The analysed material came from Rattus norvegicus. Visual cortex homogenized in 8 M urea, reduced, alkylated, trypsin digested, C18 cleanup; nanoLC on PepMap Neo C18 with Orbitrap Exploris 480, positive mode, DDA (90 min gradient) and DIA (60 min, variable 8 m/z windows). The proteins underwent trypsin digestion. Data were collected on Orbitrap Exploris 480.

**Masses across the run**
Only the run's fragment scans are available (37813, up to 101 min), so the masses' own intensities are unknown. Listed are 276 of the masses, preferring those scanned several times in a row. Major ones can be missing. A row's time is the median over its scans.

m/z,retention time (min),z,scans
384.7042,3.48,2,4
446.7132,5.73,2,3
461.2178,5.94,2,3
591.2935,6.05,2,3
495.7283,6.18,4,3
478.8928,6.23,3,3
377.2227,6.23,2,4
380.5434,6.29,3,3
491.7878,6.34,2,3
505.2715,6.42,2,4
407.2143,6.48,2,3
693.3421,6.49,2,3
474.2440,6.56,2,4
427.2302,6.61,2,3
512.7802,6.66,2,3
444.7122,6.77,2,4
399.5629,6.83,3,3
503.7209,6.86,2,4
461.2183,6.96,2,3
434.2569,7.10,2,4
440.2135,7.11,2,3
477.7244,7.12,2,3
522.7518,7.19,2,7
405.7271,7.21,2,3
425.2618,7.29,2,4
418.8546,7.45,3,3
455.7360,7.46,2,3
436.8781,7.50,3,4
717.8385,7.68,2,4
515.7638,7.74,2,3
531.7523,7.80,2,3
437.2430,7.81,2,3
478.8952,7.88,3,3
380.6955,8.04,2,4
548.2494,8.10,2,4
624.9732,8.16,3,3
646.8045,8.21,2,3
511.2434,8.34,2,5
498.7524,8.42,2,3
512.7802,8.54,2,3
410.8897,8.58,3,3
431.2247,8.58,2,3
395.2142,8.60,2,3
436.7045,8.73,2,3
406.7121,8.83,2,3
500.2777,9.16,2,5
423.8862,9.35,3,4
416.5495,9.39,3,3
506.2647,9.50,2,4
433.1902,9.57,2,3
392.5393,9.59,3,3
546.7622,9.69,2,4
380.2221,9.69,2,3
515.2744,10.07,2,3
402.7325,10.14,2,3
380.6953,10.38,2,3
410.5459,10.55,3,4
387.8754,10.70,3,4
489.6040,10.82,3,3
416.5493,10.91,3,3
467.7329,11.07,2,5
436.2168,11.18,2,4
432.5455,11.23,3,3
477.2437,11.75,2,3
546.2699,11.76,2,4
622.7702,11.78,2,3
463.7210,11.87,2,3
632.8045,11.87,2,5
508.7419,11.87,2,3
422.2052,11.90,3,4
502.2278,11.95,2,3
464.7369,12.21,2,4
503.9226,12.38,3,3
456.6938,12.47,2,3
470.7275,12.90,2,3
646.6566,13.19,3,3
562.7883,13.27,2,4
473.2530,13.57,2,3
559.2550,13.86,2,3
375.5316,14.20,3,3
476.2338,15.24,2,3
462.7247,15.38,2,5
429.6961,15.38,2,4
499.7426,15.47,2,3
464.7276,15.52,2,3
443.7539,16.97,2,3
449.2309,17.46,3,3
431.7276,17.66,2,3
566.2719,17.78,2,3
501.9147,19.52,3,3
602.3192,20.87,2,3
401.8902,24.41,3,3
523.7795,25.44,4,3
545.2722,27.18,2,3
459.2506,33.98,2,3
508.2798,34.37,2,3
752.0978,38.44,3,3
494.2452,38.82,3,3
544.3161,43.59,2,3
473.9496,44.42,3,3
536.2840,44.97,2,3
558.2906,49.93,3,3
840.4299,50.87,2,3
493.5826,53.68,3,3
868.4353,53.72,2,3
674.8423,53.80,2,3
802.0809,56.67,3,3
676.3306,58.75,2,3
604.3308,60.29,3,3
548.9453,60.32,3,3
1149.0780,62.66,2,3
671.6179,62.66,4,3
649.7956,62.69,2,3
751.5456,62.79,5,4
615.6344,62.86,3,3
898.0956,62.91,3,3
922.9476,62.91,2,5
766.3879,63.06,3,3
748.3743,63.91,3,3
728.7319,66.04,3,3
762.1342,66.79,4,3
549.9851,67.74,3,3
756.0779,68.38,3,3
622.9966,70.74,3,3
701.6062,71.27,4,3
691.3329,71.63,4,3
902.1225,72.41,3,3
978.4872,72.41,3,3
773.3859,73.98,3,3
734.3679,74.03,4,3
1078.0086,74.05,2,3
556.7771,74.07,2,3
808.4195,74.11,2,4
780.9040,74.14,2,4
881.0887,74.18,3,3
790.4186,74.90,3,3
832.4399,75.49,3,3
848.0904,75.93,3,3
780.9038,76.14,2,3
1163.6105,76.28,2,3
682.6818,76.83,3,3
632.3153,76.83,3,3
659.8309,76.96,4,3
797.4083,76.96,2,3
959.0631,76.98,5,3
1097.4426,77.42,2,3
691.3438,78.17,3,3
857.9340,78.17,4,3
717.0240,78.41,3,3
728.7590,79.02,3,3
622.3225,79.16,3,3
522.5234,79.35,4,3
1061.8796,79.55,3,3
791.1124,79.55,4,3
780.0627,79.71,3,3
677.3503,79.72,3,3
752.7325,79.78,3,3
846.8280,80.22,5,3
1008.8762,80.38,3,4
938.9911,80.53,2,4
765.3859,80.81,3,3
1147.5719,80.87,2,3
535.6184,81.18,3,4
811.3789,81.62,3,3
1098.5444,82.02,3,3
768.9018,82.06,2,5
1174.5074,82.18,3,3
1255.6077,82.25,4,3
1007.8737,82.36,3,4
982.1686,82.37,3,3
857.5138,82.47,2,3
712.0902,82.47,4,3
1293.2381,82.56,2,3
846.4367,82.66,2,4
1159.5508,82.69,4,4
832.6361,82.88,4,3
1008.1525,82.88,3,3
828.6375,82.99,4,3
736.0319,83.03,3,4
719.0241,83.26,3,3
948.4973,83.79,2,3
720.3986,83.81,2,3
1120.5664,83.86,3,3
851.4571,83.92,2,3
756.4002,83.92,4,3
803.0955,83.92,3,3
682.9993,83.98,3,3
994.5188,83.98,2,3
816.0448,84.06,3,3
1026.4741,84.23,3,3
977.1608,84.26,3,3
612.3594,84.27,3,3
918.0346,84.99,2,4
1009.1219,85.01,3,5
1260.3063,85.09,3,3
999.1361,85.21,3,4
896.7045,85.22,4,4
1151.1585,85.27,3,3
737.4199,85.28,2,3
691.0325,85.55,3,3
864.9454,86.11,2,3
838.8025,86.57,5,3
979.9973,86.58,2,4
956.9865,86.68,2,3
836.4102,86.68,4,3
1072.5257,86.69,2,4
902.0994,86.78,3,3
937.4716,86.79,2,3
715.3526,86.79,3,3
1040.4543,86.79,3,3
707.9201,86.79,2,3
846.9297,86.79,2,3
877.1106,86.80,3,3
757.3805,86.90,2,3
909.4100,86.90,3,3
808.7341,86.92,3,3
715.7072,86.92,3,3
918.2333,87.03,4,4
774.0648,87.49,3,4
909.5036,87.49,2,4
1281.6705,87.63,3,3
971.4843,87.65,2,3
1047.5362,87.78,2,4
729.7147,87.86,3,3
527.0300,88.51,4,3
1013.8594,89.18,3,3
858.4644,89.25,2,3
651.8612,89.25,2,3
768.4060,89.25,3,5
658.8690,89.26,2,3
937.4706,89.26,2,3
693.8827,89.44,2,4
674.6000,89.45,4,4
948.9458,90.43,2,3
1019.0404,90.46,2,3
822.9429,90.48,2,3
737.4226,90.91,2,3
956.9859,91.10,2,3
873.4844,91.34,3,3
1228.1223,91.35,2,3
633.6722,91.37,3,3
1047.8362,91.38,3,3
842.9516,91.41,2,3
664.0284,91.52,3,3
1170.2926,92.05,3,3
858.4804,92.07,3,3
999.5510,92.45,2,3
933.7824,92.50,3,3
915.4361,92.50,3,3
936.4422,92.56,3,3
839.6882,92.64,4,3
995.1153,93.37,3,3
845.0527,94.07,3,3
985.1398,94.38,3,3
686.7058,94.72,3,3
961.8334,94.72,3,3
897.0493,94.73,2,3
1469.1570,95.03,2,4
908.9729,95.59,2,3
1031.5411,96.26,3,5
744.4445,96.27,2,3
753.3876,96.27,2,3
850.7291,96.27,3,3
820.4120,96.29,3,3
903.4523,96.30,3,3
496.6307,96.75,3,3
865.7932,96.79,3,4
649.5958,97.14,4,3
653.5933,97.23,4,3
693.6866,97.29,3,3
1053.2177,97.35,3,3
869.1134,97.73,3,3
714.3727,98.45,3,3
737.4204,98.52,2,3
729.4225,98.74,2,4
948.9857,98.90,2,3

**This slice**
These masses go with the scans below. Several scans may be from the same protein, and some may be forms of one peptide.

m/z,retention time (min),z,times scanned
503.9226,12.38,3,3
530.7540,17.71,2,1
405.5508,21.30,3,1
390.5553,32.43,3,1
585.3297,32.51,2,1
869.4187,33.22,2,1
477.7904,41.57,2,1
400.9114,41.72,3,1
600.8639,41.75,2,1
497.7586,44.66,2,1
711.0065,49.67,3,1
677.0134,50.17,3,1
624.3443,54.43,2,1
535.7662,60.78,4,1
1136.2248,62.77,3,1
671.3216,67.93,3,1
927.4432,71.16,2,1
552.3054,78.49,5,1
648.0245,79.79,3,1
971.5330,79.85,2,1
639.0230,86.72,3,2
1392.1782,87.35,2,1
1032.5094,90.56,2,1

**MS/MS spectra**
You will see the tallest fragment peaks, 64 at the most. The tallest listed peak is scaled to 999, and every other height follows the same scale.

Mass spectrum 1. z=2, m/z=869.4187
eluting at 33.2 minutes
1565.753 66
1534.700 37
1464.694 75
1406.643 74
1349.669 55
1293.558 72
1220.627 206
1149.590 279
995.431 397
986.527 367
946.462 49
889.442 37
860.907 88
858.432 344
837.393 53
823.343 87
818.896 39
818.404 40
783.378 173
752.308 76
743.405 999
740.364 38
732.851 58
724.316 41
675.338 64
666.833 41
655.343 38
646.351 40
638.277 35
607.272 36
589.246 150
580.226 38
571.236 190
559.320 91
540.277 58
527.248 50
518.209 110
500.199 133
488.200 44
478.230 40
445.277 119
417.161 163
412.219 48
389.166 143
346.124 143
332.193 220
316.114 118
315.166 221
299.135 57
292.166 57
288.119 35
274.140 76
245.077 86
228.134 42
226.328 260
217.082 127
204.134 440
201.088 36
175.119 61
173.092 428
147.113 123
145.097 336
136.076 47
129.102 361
Suggested sequence: TATDEAYKDPSNLQGK (0.99)
Source protein: Spectrin alpha chain, non-erythrocytic 1 (Sptan1, P16086)
Identified fragments: 147.113 -> y1; 204.134 -> y2; 332.193 -> y3; 445.277 -> y4; 559.320 -> y5; 646.351 -> y6; 743.405 -> y7; 858.432 -> y8; 986.527 -> y9; 1149.590 -> y10; 1220.627 -> y11; 1349.669 -> y12; 675.338 -> y12(2+); 1464.694 -> y13; 732.851 -> y13(2+); 1565.753 -> y14; 783.378 -> y14(2+); 818.896 -> y15(2+); 173.092 -> b2; 274.140 -> b3; 389.166 -> b4; 518.209 -> b5; 589.246 -> b6; 752.308 -> b7; 995.431 -> b9; 1293.558 -> b12; 1406.643 -> b13; 1534.700 -> b14; 129.102 -> y1-H2O; 315.166 -> y3-NH3; 500.199 -> b5-H2O; 571.236 -> b6-H2O; 638.277 -> b12-H2O(2+); 145.097 -> a2; 724.316 -> a7; 860.907 -> precursor-NH3(2+); 201.088 -> internal EA; 217.082 -> internal TD; 228.134 -> internal NL; 245.077 -> internal DE; 288.119 -> internal ATD; 292.166 -> internal YK; 299.135 -> internal PSN; 316.114 -> internal DEA; 346.124 -> internal TDE; 412.219 -> internal PSNL; 417.161 -> internal ATDE; 478.230 -> internal AYKD; 540.277 -> internal PSNLQ; 136.076 -> imm. Y

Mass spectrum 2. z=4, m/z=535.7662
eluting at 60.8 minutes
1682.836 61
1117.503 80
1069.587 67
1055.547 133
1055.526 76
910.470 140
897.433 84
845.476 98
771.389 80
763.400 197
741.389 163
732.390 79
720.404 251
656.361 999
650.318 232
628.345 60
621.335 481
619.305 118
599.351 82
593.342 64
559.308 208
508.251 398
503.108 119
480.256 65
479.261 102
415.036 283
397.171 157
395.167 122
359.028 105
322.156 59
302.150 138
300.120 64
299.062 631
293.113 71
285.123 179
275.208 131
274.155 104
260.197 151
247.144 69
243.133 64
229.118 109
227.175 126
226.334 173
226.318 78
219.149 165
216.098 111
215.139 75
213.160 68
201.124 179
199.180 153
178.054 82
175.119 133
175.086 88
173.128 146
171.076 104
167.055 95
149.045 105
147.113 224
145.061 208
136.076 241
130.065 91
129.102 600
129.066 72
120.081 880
Suggested sequence: ISGAEGTKLDEEFLDMEKK (0.90)
Source protein: Endophilin-A3 (Sh3gl3, O35180)
Identified fragments: 147.113 -> y1; 275.208 -> y2; 650.318 -> y5; 763.400 -> y6; 910.470 -> y7; 1682.836 -> y14; 201.124 -> b2; 129.102 -> y1-H2O; 897.433 -> y15-H2O(2+); 173.128 -> a2; 216.098 -> internal SGA; 120.081 -> imm. F
Likely interfering peptide: HEQILVLDPPSDLK [z=3] - 260.197 -> y2; 395.167 -> b3; 508.251 -> b4; 559.308 -> y5; 621.335 -> b5; 656.361 -> y6; 720.404 -> b6; 771.389 -> y7

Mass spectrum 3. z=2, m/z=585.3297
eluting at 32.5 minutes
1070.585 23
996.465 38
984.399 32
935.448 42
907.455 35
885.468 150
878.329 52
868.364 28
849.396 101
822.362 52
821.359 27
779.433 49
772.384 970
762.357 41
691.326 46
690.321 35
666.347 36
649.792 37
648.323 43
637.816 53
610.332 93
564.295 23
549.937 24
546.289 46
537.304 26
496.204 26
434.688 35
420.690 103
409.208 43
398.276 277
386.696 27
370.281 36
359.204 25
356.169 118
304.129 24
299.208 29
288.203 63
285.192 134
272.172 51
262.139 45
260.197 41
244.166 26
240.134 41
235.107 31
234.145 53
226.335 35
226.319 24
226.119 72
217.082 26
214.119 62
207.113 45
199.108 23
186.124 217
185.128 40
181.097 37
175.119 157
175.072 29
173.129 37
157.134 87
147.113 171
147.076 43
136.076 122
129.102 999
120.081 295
Suggested sequence: VGKIPEEEIR (0.99)
Source protein: Endophilin-A3 (Sh3gl3, O35180)
Identified fragments: 175.119 -> y1; 288.203 -> y2; 546.289 -> y4; 772.384 -> y6; 386.696 -> y6(2+); 885.468 -> y7; 1070.585 -> y9; 285.192 -> b3; 398.276 -> b4; 129.102 -> a2; 370.281 -> a4; 186.124 -> internal GK; 299.208 -> internal GKI

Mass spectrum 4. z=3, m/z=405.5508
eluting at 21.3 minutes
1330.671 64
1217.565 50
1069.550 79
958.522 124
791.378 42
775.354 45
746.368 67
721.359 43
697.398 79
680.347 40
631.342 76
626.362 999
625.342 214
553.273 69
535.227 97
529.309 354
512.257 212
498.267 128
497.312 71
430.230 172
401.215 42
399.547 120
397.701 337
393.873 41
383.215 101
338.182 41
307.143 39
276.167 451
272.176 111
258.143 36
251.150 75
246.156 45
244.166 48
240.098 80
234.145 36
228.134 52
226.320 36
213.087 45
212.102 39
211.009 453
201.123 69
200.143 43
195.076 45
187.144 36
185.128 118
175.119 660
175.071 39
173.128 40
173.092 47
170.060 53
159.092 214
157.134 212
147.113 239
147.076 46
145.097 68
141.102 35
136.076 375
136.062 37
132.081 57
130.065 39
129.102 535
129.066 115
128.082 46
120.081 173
Suggested sequence: QQVLDRYHR (0.99)
Source protein: Spectrin alpha chain, non-erythrocytic 1 (Sptan1, P16086)
Identified fragments: 175.119 -> y1; 631.342 -> y4; 746.368 -> y5; 430.230 -> y6(2+); 958.522 -> y7; 1069.550 -> y8-NH3; 240.098 -> b2-NH3; 338.182 -> b3-H2O; 512.257 -> b8-NH3(2+); 399.547 -> precursor-H2O(3+); 136.076 -> imm. Y

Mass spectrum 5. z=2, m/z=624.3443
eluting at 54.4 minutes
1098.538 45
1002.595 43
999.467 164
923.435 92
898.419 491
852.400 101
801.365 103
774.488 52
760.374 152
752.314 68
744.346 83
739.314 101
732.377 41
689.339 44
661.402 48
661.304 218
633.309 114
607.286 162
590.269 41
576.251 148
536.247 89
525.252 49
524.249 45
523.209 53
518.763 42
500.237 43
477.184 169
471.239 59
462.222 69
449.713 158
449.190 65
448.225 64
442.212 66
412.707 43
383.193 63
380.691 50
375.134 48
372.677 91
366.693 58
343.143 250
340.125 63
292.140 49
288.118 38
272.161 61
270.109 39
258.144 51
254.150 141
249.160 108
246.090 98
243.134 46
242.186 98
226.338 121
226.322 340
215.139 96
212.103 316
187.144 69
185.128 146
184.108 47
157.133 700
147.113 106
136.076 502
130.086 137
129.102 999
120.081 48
Suggested sequence: MNEVISLWKK (0.90)
Source protein: Spectrin alpha chain, non-erythrocytic 1 (Sptan1, P16086)
Identified fragments: 147.113 -> y1; 661.402 -> y5; 774.488 -> y6; 1002.595 -> y8; 246.090 -> b2; 375.134 -> b3; 129.102 -> y1-H2O; 130.086 -> y1-NH3
Likely interfering peptide: ALSDHHVYLEGTLLKPNM(ox)VTPGHAC(cam)PIK [z=5] - 185.128 -> b2; 272.161 -> b3; 524.249 -> b5; 661.304 -> b6; 760.374 -> b7; 923.435 -> b8

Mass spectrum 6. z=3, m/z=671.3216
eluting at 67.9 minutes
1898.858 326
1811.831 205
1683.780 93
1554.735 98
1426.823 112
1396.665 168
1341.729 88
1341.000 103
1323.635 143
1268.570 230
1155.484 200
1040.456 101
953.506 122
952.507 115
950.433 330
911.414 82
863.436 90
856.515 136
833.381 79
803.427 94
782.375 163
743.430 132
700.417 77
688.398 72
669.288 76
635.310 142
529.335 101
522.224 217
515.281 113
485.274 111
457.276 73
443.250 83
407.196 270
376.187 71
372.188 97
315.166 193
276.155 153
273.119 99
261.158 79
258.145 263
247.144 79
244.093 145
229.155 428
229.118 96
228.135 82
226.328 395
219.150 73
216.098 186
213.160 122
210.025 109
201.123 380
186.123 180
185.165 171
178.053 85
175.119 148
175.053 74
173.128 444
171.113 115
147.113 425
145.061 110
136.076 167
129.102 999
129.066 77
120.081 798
Compared with scan 2, this peptide measures about 128.09 Da lighter. Recurring here: that scan's b2 and y1. Shifted by that mass: that scan's y5 to 522.224 (y4 here), y6 to 635.310 (y5 here), y7 to 782.375 (y6 here), y14 to 1554.735 (y13 here).
Suggested sequence: ISGAEGTKLDEEFLDMEK (0.99)
Source protein: Endophilin-A3 (Sh3gl3, O35180)
Identified fragments: 147.113 -> y1; 276.155 -> y2; 407.196 -> y3; 522.224 -> y4; 635.310 -> y5; 782.375 -> y6; 911.414 -> y7; 1040.456 -> y8; 1155.484 -> y9; 1268.570 -> y10; 1396.665 -> y11; 1554.735 -> y13; 1683.780 -> y14; 1811.831 -> y16; 1898.858 -> y17; 201.123 -> b2; 258.145 -> b3; 129.102 -> y1-H2O; 833.381 -> y14-H2O(2+); 173.128 -> a2; 129.066 -> internal GA; 145.061 -> internal SG; 216.098 -> internal SGA; 229.118 -> internal LD; 261.158 -> internal FL; 376.187 -> internal FLD; 120.081 -> imm. F
Likely interfering peptide: LGGSAVISLEGKPL [z=2] - 171.113 -> b2; 228.135 -> b3; 229.155 -> y2; 315.166 -> b4; 485.274 -> b6; 743.430 -> y7; 856.515 -> y8

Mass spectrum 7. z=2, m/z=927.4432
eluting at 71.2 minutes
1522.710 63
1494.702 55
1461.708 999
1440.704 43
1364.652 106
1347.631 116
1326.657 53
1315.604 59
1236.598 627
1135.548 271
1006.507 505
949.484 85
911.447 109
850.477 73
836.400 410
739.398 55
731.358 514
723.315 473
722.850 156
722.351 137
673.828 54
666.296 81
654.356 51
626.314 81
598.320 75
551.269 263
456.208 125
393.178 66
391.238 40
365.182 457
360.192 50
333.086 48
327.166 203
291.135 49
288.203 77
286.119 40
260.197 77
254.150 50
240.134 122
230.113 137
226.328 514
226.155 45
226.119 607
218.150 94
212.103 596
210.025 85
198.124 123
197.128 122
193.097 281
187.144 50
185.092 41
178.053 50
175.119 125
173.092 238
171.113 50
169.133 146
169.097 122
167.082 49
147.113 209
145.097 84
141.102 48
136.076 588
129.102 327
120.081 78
Suggested sequence: ATGYPQTEGLLGDC(cam)MLK (0.99)
Source protein: Endophilin-A3 (Sh3gl3, O35180)
Identified fragments: 147.113 -> y1; 260.197 -> y2; 391.238 -> y3; 551.269 -> y4; 666.296 -> y5; 723.315 -> y6; 836.400 -> y7; 949.484 -> y8; 1006.507 -> y9; 1135.548 -> y10; 1236.598 -> y11; 1364.652 -> y12; 1461.708 -> y13; 731.358 -> y13(2+); 173.092 -> b2; 230.113 -> b3; 393.178 -> b4; 129.102 -> y1-H2O; 1347.631 -> y12-NH3; 673.828 -> y12-H2O(2+); 722.351 -> y13-H2O(2+); 722.850 -> y13-NH3(2+); 212.103 -> b3-H2O; 145.097 -> a2; 365.182 -> a4; 171.113 -> internal GL; 198.124 -> internal PQ-CO; 226.119 -> internal PQ; 327.166 -> internal PQT; 333.086 -> internal GDC(cam); 456.208 -> internal PQTE; 626.314 -> internal PQTEGL; 136.076 -> imm. Y

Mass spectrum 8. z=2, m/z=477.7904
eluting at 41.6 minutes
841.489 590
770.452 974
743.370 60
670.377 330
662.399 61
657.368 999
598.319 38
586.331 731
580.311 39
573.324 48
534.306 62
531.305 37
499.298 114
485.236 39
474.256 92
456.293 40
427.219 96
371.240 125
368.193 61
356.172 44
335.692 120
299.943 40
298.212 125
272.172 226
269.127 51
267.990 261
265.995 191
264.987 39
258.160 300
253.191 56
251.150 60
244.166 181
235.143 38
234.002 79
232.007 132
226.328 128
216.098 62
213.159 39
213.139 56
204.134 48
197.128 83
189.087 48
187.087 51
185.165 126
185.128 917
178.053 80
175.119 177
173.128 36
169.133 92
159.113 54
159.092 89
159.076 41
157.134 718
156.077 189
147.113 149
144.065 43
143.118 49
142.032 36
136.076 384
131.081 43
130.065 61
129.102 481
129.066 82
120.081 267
Suggested sequence: IALASQVPR (0.99)
Source protein: Endophilin-A3 (Sh3gl3, O35180)
Identified fragments: 175.119 -> y1; 272.172 -> y2; 371.240 -> y3; 499.298 -> y4; 586.331 -> y5; 657.368 -> y6; 770.452 -> y7; 841.489 -> y8; 185.128 -> b2; 298.212 -> b3; 157.134 -> a2; 131.081 -> internal AS-CO; 159.076 -> internal AS; 169.133 -> internal VP-CO; 197.128 -> internal VP; 216.098 -> internal SQ

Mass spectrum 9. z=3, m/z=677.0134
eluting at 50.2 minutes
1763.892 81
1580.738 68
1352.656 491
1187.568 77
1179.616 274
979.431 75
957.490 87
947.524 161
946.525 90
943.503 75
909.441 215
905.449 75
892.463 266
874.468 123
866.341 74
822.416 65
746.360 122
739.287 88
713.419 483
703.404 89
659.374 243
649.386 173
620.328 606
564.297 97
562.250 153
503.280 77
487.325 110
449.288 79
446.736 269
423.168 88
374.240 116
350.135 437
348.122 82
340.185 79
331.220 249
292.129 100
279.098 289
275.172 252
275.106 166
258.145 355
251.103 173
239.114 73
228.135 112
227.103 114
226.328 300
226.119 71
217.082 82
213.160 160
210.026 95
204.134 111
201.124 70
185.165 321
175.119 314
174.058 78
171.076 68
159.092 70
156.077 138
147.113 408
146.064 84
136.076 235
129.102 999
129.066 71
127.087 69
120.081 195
Suggested sequence: VLVHPPQDGEDEPELVQK (0.99)
Source protein: ATP-dependent Clp protease proteolytic subunit (Clpp, A6KQT9)
Identified fragments: 147.113 -> y1; 275.172 -> y2; 374.240 -> y3; 487.325 -> y4; 713.419 -> y6; 957.490 -> y8; 1580.738 -> y14; 213.160 -> b2; 449.288 -> b4; 943.503 -> b9; 1187.568 -> b11; 129.102 -> y1-H2O; 258.145 -> y2-NH3; 185.165 -> a2; 340.185 -> internal PEL

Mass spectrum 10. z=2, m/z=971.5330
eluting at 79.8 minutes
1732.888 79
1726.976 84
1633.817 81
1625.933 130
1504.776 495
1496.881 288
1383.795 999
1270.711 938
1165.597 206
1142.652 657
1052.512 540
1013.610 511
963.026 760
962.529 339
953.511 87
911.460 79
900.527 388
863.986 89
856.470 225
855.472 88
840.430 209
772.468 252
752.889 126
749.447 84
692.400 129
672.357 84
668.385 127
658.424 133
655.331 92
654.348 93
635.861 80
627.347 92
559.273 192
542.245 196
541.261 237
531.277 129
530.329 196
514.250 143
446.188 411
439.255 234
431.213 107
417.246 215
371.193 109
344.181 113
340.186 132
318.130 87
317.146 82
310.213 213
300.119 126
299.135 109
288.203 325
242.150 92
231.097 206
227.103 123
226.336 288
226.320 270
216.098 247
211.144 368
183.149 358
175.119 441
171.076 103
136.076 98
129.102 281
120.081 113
Suggested sequence: QSTEILQELQNKLELR (0.99)
Source protein: Endophilin-A3 (Sh3gl3, O35180)
Identified fragments: 175.119 -> y1; 288.203 -> y2; 417.246 -> y3; 530.329 -> y4; 658.424 -> y5; 772.468 -> y6; 900.527 -> y7; 1013.610 -> y8; 1142.652 -> y9; 1270.711 -> y10; 635.861 -> y10(2+); 1383.795 -> y11; 692.400 -> y11(2+); 1496.881 -> y12; 1625.933 -> y13; 1726.976 -> y14; 863.986 -> y14(2+); 216.098 -> b2; 317.146 -> b3; 446.188 -> b4; 559.273 -> b5; 672.357 -> b6; 627.347 -> y10-NH3(2+); 855.472 -> y14-NH3(2+); 299.135 -> b3-H2O; 300.119 -> b3-NH3; 541.261 -> b5-H2O; 542.245 -> b5-NH3; 654.348 -> b6-H2O; 655.331 -> b6-NH3; 531.277 -> a5; 962.529 -> precursor-H2O(2+); 963.026 -> precursor-NH3(2+); 231.097 -> internal TE; 242.150 -> internal LQ; 318.130 -> internal STE; 344.181 -> internal TEI; 371.193 -> internal LQE; 431.213 -> internal STEI

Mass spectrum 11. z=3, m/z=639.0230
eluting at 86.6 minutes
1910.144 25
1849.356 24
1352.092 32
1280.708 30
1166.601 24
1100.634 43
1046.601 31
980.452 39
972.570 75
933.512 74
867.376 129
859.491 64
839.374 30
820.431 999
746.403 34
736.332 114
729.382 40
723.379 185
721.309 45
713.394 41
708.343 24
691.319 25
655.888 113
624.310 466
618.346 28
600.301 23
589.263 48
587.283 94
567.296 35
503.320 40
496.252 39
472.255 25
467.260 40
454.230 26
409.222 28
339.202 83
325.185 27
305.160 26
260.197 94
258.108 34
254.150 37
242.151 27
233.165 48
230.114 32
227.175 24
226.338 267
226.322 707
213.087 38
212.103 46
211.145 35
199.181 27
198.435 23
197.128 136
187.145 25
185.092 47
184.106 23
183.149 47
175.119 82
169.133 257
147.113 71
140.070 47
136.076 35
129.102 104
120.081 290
Suggested sequence: QTFIDPLQLLQDKDLK (0.99)
Source protein: Endophilin-A3 (Sh3gl3, O35180)
Identified fragments: 147.113 -> y1; 260.197 -> y2; 503.320 -> y4; 618.346 -> y5; 746.403 -> y6; 859.491 -> y7; 972.570 -> y8; 1100.634 -> y9; 655.888 -> y11(2+); 230.114 -> b2; 129.102 -> y1-H2O; 729.382 -> y6-NH3; 212.103 -> b2-H2O; 213.087 -> b2-NH3; 472.255 -> b4-H2O; 587.283 -> b5-H2O; 339.202 -> internal PLQ; 454.230 -> internal DPLQ; 120.081 -> imm. F
Likely interfering peptide: LAM(ox)QEFMILPVGASSFR [z=3] - 175.119 -> y1; 409.222 -> y3; 496.252 -> y4; 589.263 -> b5; 624.310 -> y6; 723.379 -> y7; 736.332 -> b6; 820.431 -> y8; 867.376 -> b7; 933.512 -> y9; 980.452 -> b8; 1046.601 -> y10

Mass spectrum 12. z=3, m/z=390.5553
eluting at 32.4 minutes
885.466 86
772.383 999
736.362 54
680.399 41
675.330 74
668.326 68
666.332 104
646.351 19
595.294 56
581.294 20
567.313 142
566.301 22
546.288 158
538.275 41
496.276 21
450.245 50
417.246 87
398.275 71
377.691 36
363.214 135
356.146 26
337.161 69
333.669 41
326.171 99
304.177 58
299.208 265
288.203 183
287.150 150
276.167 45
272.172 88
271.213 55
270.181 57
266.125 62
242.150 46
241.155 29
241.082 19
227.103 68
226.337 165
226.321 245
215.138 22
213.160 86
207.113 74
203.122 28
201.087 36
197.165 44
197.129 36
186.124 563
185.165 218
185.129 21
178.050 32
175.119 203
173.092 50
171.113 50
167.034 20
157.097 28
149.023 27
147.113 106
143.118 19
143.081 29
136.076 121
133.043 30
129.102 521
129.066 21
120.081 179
Same neutral mass as scan 3, at another charge and at about the same time. Recurring here: scan 3's b4, y1, y2, y4, y6 and y7.
Suggested sequence: VGKIPEEEIR (0.99)
Source protein: Endophilin-A3 (Sh3gl3, O35180)
Identified fragments: 175.119 -> y1; 288.203 -> y2; 417.246 -> y3; 546.288 -> y4; 675.330 -> y5; 772.383 -> y6; 885.466 -> y7; 157.097 -> b2; 398.275 -> b4; 377.691 -> y6-H2O(2+); 304.177 -> b6-NH3(2+); 129.102 -> a2; 299.208 -> internal GKI; 356.146 -> internal PEE

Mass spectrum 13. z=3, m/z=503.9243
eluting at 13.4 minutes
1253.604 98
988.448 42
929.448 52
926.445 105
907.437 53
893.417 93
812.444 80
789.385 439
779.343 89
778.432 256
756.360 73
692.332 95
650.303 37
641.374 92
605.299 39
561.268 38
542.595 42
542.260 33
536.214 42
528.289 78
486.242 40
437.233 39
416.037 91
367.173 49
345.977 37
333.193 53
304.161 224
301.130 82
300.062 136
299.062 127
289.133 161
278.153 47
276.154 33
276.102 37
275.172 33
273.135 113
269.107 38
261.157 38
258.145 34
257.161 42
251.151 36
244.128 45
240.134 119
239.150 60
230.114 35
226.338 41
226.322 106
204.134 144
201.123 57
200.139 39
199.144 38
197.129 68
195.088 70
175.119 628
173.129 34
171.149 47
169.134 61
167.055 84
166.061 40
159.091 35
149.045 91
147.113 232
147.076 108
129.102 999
Suggested sequence: KQPVMHPSQTNSR (0.99)
Source protein: Pancreatic progenitor cell differentiation and proliferation factor (Ppdpf, Q5PR01)
Identified fragments: 175.119 -> y1; 605.299 -> y5; 692.332 -> y6; 789.385 -> y7; 926.445 -> y8; 1253.604 -> y11; 257.161 -> b2; 239.150 -> b2-H2O; 240.134 -> b2-NH3

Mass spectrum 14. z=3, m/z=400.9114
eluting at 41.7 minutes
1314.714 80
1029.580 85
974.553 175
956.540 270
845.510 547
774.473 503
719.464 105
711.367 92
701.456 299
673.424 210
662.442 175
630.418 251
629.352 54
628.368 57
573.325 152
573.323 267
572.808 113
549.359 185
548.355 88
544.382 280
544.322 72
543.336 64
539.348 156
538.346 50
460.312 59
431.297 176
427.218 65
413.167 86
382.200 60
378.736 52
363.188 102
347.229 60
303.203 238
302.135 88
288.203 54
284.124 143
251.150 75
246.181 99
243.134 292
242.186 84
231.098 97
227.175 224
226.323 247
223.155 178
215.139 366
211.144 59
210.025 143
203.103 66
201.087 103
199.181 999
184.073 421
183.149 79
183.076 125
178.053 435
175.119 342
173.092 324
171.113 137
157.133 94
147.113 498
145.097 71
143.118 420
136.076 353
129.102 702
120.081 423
Suggested sequence: LLEATELKGVK (0.99)
Source protein: Spectrin alpha chain, non-erythrocytic 1 (Sptan1, P16086)
Identified fragments: 147.113 -> y1; 246.181 -> y2; 303.203 -> y3; 431.297 -> y4; 544.382 -> y5; 673.424 -> y6; 774.473 -> y7; 845.510 -> y8; 974.553 -> y9; 544.322 -> y10(2+); 227.175 -> b2; 129.102 -> y1-H2O; 378.736 -> y7-H2O(2+); 956.540 -> y9-H2O; 199.181 -> a2; 284.124 -> internal EAT-H2O; 302.135 -> internal EAT
Likely interfering peptide: VAGILTVK [z=2] - 171.113 -> b2; 347.229 -> y3; 460.312 -> y4; 630.418 -> y6; 701.456 -> y7

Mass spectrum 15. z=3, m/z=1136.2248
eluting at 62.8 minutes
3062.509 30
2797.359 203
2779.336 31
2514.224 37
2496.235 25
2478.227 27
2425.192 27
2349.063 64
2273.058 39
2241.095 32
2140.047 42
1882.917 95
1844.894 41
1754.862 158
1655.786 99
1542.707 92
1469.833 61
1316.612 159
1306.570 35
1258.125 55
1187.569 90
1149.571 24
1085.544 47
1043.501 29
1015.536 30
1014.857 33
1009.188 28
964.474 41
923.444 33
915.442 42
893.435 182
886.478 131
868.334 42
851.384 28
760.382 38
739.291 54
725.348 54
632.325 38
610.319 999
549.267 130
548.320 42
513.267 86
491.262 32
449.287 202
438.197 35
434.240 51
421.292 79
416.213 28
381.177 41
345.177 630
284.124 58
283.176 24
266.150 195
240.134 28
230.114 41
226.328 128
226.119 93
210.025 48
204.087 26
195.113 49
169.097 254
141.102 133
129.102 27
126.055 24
Suggested sequence: VLVHPPQDGEDEPELVQKETTTAPADPPAPAGT (0.99)
Source protein: ATP-dependent Clp protease proteolytic subunit (Clpp, A6KQT9)
Identified fragments: 345.177 -> y4; 416.213 -> y5; 513.267 -> y6; 610.319 -> y7; 725.348 -> y8; 893.435 -> y10; 964.474 -> y11; 449.287 -> b4; 886.478 -> b8; 1187.569 -> b11; 1316.612 -> b12; 1542.707 -> b14; 1655.786 -> b15; 1754.862 -> b16; 1882.917 -> b17; 2140.047 -> b19; 2241.095 -> b20; 2514.224 -> b23; 2797.359 -> b26; 3062.509 -> b29; 230.114 -> y3-H2O; 2425.192 -> b22-H2O; 2496.235 -> b23-H2O; 2779.336 -> b26-H2O; 421.292 -> a4; 141.102 -> internal AP-CO; 169.097 -> internal AP; 195.113 -> internal PP; 226.119 -> internal PQ; 240.134 -> internal APA; 266.150 -> internal PPA; 284.124 -> internal PAD; 381.177 -> internal PADP; 434.240 -> internal PPAPA; 438.197 -> internal PPQD; 491.262 -> internal PPAPAG; 549.267 -> internal PADPPA

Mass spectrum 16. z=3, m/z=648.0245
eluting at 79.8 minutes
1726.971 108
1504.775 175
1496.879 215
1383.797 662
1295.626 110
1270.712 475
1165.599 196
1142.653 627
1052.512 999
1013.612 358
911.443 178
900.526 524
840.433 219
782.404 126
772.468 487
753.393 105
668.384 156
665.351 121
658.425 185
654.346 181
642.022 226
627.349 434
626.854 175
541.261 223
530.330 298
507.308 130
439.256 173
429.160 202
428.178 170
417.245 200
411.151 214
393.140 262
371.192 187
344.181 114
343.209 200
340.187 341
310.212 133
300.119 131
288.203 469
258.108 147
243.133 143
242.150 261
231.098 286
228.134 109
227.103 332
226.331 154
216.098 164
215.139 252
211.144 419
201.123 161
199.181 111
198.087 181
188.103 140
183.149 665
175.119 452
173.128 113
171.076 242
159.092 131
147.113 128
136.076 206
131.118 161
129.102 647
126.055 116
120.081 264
Same neutral mass as scan 10, in a different charge state and at about the same time. Shared peaks include that scan's y6, y7, y8, y9, y10, y11, y12 and y14.
Suggested sequence: QSTEILQELQNKLELR (0.99)
Source protein: Endophilin-A3 (Sh3gl3, O35180)
Identified fragments: 175.119 -> y1; 288.203 -> y2; 417.245 -> y3; 530.330 -> y4; 658.425 -> y5; 772.468 -> y6; 900.526 -> y7; 1013.612 -> y8; 507.308 -> y8(2+); 1142.653 -> y9; 1270.712 -> y10; 1383.797 -> y11; 1496.879 -> y12; 1726.971 -> y14; 216.098 -> b2; 626.854 -> y10-H2O(2+); 627.349 -> y10-NH3(2+); 198.087 -> b2-H2O; 300.119 -> b3-NH3; 428.178 -> b4-H2O; 429.160 -> b4-NH3; 541.261 -> b5-H2O; 654.346 -> b6-H2O; 782.404 -> b7-H2O; 911.443 -> b8-H2O; 188.103 -> a2; 642.022 -> precursor-H2O(3+); 215.139 -> internal EI-CO; 231.098 -> internal TE; 242.150 -> internal LQ; 243.133 -> internal EI; 258.108 -> internal QE; 344.181 -> internal TEI; 371.192 -> internal LQE

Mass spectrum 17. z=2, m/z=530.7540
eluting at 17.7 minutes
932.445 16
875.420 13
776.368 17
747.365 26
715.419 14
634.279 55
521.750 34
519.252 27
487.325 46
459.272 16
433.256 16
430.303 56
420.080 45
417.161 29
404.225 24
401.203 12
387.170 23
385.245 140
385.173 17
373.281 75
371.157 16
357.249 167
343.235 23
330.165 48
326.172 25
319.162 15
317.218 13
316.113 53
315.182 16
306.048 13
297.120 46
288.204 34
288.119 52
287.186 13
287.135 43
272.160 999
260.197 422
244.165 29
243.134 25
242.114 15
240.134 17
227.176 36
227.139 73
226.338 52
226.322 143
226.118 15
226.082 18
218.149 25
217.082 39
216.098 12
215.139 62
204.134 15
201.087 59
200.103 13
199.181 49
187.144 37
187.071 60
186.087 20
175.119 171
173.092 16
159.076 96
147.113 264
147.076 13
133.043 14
Suggested sequence: QGQIDN(deam)QTR (0.90)
Source protein: Spectrin alpha chain, non-erythrocytic 1 (Sptan1, P16086)
Identified fragments: 175.119 -> y1; 404.225 -> y3; 519.252 -> y4; 634.279 -> y5; 747.365 -> y6; 875.420 -> y7; 932.445 -> y8; 186.087 -> b2; 297.120 -> b3-NH3; 521.750 -> precursor-H2O(2+)

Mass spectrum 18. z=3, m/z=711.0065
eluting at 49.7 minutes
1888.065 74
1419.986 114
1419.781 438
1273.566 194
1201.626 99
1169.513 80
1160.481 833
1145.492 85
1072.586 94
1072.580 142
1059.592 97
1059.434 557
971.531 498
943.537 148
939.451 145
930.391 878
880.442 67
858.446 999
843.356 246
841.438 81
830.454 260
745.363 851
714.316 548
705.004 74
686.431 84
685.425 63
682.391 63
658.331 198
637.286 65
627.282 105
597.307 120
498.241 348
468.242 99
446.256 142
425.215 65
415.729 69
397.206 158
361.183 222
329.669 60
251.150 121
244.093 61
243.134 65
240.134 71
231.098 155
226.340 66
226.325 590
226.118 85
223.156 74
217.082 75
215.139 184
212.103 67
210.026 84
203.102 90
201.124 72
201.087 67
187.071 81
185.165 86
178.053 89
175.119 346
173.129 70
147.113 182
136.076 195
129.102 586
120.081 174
Suggested sequence: RPEFQSLLTESESEHGER (0.99)
Source protein: RCG25289 (Epm2aip1, A6I3J2)
Identified fragments: 175.119 -> y1; 361.183 -> y3; 498.241 -> y4; 627.282 -> y5; 714.316 -> y6; 843.356 -> y7; 930.391 -> y8; 1059.434 -> y9; 1160.481 -> y10; 1273.566 -> y11; 637.286 -> y11(2+); 658.331 -> b5; 329.669 -> b5(2+); 745.363 -> b6; 858.446 -> b7; 971.531 -> b8; 1072.580 -> b9; 1201.626 -> b10; 830.454 -> a7; 943.537 -> a8; 705.004 -> precursor-H2O(3+); 173.129 -> internal SL-CO; 187.071 -> internal GE; 201.124 -> internal SL; 203.102 -> internal TE-CO; 215.139 -> internal LT; 217.082 -> internal ES; 231.098 -> internal TE; 120.081 -> imm. F

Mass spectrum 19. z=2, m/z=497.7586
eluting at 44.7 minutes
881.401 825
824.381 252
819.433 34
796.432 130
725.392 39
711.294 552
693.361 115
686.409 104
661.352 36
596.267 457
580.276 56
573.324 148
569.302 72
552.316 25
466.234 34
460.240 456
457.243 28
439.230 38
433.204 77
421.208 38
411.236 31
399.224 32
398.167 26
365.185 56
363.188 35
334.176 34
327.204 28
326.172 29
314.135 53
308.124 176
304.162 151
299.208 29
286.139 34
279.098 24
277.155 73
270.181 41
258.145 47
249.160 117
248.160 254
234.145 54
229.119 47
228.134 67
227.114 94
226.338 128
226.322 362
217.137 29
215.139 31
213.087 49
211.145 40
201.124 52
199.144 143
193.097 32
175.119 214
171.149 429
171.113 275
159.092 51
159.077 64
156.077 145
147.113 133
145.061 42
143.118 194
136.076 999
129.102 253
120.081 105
Suggested sequence: LGMLNTMSK (0.90)
Source protein: Endophilin-A3 (Sh3gl3, O35180)
Identified fragments: 147.113 -> y1; 234.145 -> y2; 365.185 -> y3; 466.234 -> y4; 580.276 -> y5; 693.361 -> y6; 171.113 -> b2; 129.102 -> y1-H2O; 143.118 -> a2
Likely interfering peptide: LGLDYEER [z=2] - 175.119 -> y1; 304.162 -> y2; 399.224 -> b4; 433.204 -> y3; 596.267 -> y4; 711.294 -> y5; 824.381 -> y6; 881.401 -> y7

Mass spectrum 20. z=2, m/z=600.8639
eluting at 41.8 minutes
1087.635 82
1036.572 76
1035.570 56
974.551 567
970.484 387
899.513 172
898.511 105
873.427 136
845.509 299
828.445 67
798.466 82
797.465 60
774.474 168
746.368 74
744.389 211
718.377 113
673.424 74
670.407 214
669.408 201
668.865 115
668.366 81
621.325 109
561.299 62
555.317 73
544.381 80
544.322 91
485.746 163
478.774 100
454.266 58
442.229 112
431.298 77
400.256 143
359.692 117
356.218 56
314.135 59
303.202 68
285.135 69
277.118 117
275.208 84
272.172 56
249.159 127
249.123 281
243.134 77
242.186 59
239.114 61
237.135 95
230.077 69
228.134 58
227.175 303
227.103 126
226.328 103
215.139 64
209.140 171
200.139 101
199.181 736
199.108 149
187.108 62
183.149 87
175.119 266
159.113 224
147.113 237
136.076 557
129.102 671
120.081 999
Same neutral mass as scan 14, at another charge and at about the same time. Shared peaks include that scan's y3, y4, y5, y6, y7, y8, y9 and y10(2+).
Suggested sequence: LLEATELKGVK (0.99)
Source protein: Spectrin alpha chain, non-erythrocytic 1 (Sptan1, P16086)
Identified fragments: 147.113 -> y1; 303.202 -> y3; 431.298 -> y4; 544.381 -> y5; 673.424 -> y6; 774.474 -> y7; 845.509 -> y8; 974.551 -> y9; 1087.635 -> y10; 544.322 -> y10(2+); 227.175 -> b2; 356.218 -> b3; 129.102 -> y1-H2O; 478.774 -> y9-H2O(2+); 199.181 -> a2
Likely interfering peptide: FEGEPTTHTQPGVQLR [z=3] - 175.119 -> y1; 277.118 -> b2; 669.408 -> y6; 797.465 -> y7; 898.511 -> y8; 1035.570 -> y9

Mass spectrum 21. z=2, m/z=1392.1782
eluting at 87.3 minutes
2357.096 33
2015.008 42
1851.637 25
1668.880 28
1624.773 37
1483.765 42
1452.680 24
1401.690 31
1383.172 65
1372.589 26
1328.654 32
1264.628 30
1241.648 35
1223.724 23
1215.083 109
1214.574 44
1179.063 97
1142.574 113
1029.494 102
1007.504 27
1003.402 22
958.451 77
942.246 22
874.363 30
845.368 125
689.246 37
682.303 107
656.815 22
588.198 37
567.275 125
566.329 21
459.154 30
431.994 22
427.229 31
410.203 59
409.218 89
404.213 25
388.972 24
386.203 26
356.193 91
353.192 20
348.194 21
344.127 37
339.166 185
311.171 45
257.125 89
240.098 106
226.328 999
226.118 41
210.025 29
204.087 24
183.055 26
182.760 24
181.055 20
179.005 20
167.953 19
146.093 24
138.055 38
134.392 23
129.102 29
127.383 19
Suggested sequence: QQVAPMDDETGKELVLALYDYQEK (0.99)
Source protein: Spectrin alpha chain, non-erythrocytic 1 (Sptan1, P16086)
Identified fragments: 404.213 -> y3; 567.275 -> y4; 682.303 -> y5; 845.368 -> y6; 958.451 -> y7; 1029.494 -> y8; 1142.574 -> y9; 1241.648 -> y10; 1483.765 -> y12; 1668.880 -> y14; 1007.504 -> y17(2+); 1179.063 -> y20(2+); 1214.574 -> y21(2+); 257.125 -> b2; 356.193 -> b3; 427.229 -> b4; 129.102 -> y1-H2O; 386.203 -> y3-H2O; 240.098 -> b2-NH3; 339.166 -> b3-NH3; 409.218 -> b4-H2O; 410.203 -> b4-NH3; 1383.172 -> precursor-H2O(2+); 344.127 -> internal PMD; 348.194 -> internal ALY; 459.154 -> internal PMDD; 588.198 -> internal PMDDE; 689.246 -> internal PMDDET; 1215.083 -> y21(2+) 13C

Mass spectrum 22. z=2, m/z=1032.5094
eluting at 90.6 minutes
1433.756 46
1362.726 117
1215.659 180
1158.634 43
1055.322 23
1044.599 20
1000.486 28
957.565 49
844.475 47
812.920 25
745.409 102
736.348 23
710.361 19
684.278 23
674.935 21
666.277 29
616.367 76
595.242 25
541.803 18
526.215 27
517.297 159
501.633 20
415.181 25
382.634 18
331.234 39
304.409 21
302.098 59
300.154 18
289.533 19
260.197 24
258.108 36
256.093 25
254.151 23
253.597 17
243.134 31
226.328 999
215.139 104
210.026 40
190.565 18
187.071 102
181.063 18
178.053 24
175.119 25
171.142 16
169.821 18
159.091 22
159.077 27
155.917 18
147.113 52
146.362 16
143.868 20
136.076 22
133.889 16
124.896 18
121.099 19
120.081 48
Suggested sequence: ELGEDSAFGNSLVEVGEALK (0.99)
Source protein: Endophilin-A3 (Sh3gl3, O35180)
Identified fragments: 147.113 -> y1; 260.197 -> y2; 331.234 -> y3; 517.297 -> y5; 616.367 -> y6; 745.409 -> y7; 844.475 -> y8; 957.565 -> y9; 1044.599 -> y10; 1158.634 -> y11; 1215.659 -> y12; 1362.726 -> y13; 1433.756 -> y14; 243.134 -> b2; 300.154 -> b3; 526.215 -> b5-H2O; 684.278 -> b7-H2O; 215.139 -> a2; 258.108 -> internal GEA; 302.098 -> internal GED; 415.181 -> internal LGED; 120.081 -> imm. F

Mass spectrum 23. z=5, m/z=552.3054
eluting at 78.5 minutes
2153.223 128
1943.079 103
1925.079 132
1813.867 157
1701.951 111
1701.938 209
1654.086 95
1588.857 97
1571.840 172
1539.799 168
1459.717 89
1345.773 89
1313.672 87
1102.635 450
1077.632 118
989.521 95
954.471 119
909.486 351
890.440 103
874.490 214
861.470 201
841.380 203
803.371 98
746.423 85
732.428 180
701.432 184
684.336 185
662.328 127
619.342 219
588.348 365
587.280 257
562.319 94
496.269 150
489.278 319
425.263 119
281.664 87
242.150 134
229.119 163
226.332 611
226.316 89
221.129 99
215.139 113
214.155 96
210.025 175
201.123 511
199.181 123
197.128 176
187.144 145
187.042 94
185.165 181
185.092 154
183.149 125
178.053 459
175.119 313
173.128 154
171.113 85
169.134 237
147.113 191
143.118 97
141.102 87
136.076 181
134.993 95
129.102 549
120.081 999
Against scan 11, the neutral mass is about 842.44 Da heavier. Shifted by that mass: scan 11's y4 to 1345.773 (y11 here), y6 to 1588.857 (y13 here), y7 to 1701.938 (y14 here), y9 to 1943.079 (y16 here).
Suggested sequence: QTFIDPLQLLQDKDLKEIGHHLR (0.99)
Source protein: Endophilin-A3 (Sh3gl3, O35180)
Identified fragments: 175.119 -> y1; 425.263 -> y3; 562.319 -> y4; 281.664 -> y4(2+); 619.342 -> y5; 732.428 -> y6; 861.470 -> y7; 1345.773 -> y11; 1588.857 -> y13; 1701.938 -> y14; 1943.079 -> y16; 2153.223 -> y18; 1571.840 -> y13-NH3; 1925.079 -> y16-H2O; 587.280 -> b5-H2O; 684.336 -> b6-H2O; 120.081 -> imm. F

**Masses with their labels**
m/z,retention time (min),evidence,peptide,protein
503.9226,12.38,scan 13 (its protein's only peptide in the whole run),KQPVMHPSQTNSR,Ppdpf (rests on one peptide)
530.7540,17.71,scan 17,QGQIDN(deam)QTR,Sptan1
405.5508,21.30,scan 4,QQVLDRYHR,Sptan1
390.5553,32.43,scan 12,VGKIPEEEIR,Sh3gl3
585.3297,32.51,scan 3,VGKIPEEEIR,Sh3gl3
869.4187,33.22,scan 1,TATDEAYKDPSNLQGK,Sptan1
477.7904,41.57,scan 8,IALASQVPR,Sh3gl3
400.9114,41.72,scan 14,LLEATELKGVK,Sptan1
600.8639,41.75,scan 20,LLEATELKGVK,Sptan1
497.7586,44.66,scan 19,LGMLNTMSK,Sh3gl3
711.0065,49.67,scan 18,RPEFQSLLTESESEHGER,Epm2aip1
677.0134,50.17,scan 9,VLVHPPQDGEDEPELVQK,Clpp
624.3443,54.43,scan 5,MNEVISLWKK,Sptan1
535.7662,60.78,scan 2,ISGAEGTKLDEEFLDMEKK,Sh3gl3
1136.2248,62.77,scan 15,VLVHPPQDGEDEPELVQKETTTAPADPPAPAGT,Clpp
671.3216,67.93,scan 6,ISGAEGTKLDEEFLDMEK,Sh3gl3
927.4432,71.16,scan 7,ATGYPQTEGLLGDC(cam)MLK,Sh3gl3
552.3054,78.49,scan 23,QTFIDPLQLLQDKDLKEIGHHLR,Sh3gl3
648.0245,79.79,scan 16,QSTEILQELQNKLELR,Sh3gl3
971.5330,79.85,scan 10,QSTEILQELQNKLELR,Sh3gl3
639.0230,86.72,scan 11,QTFIDPLQLLQDKDLK,Sh3gl3
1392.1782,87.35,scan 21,QQVAPMDDETGKELVLALYDYQEK,Sptan1
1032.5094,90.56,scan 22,ELGEDSAFGNSLVEVGEALK,Sh3gl3

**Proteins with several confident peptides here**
- Scans 1, 4, 5, 14, 17, 20 and 21: 6 peptides of Spectrin alpha chain, non-erythrocytic 1 (Sptan1, P16086). These scans cover residues 20-28, 595-610, 653-673, 958-981 and 1046-1054 of its 2472 residues.
- Scans 2, 3, 6, 7, 8, 10, 11, 12, 16, 19, 22 and 23: 10 peptides of Endophilin-A3 (Sh3gl3, O35180). These scans cover residues 21-39, 68-76, 83-99, 103-122, 137-159, 175-184 and 228-252 of its 347 residues.
- Scans 9 and 15: 2 peptides of ATP-dependent Clp protease proteolytic subunit (Clpp, A6KQT9). These scans cover residues 301-333 of its 333 residues.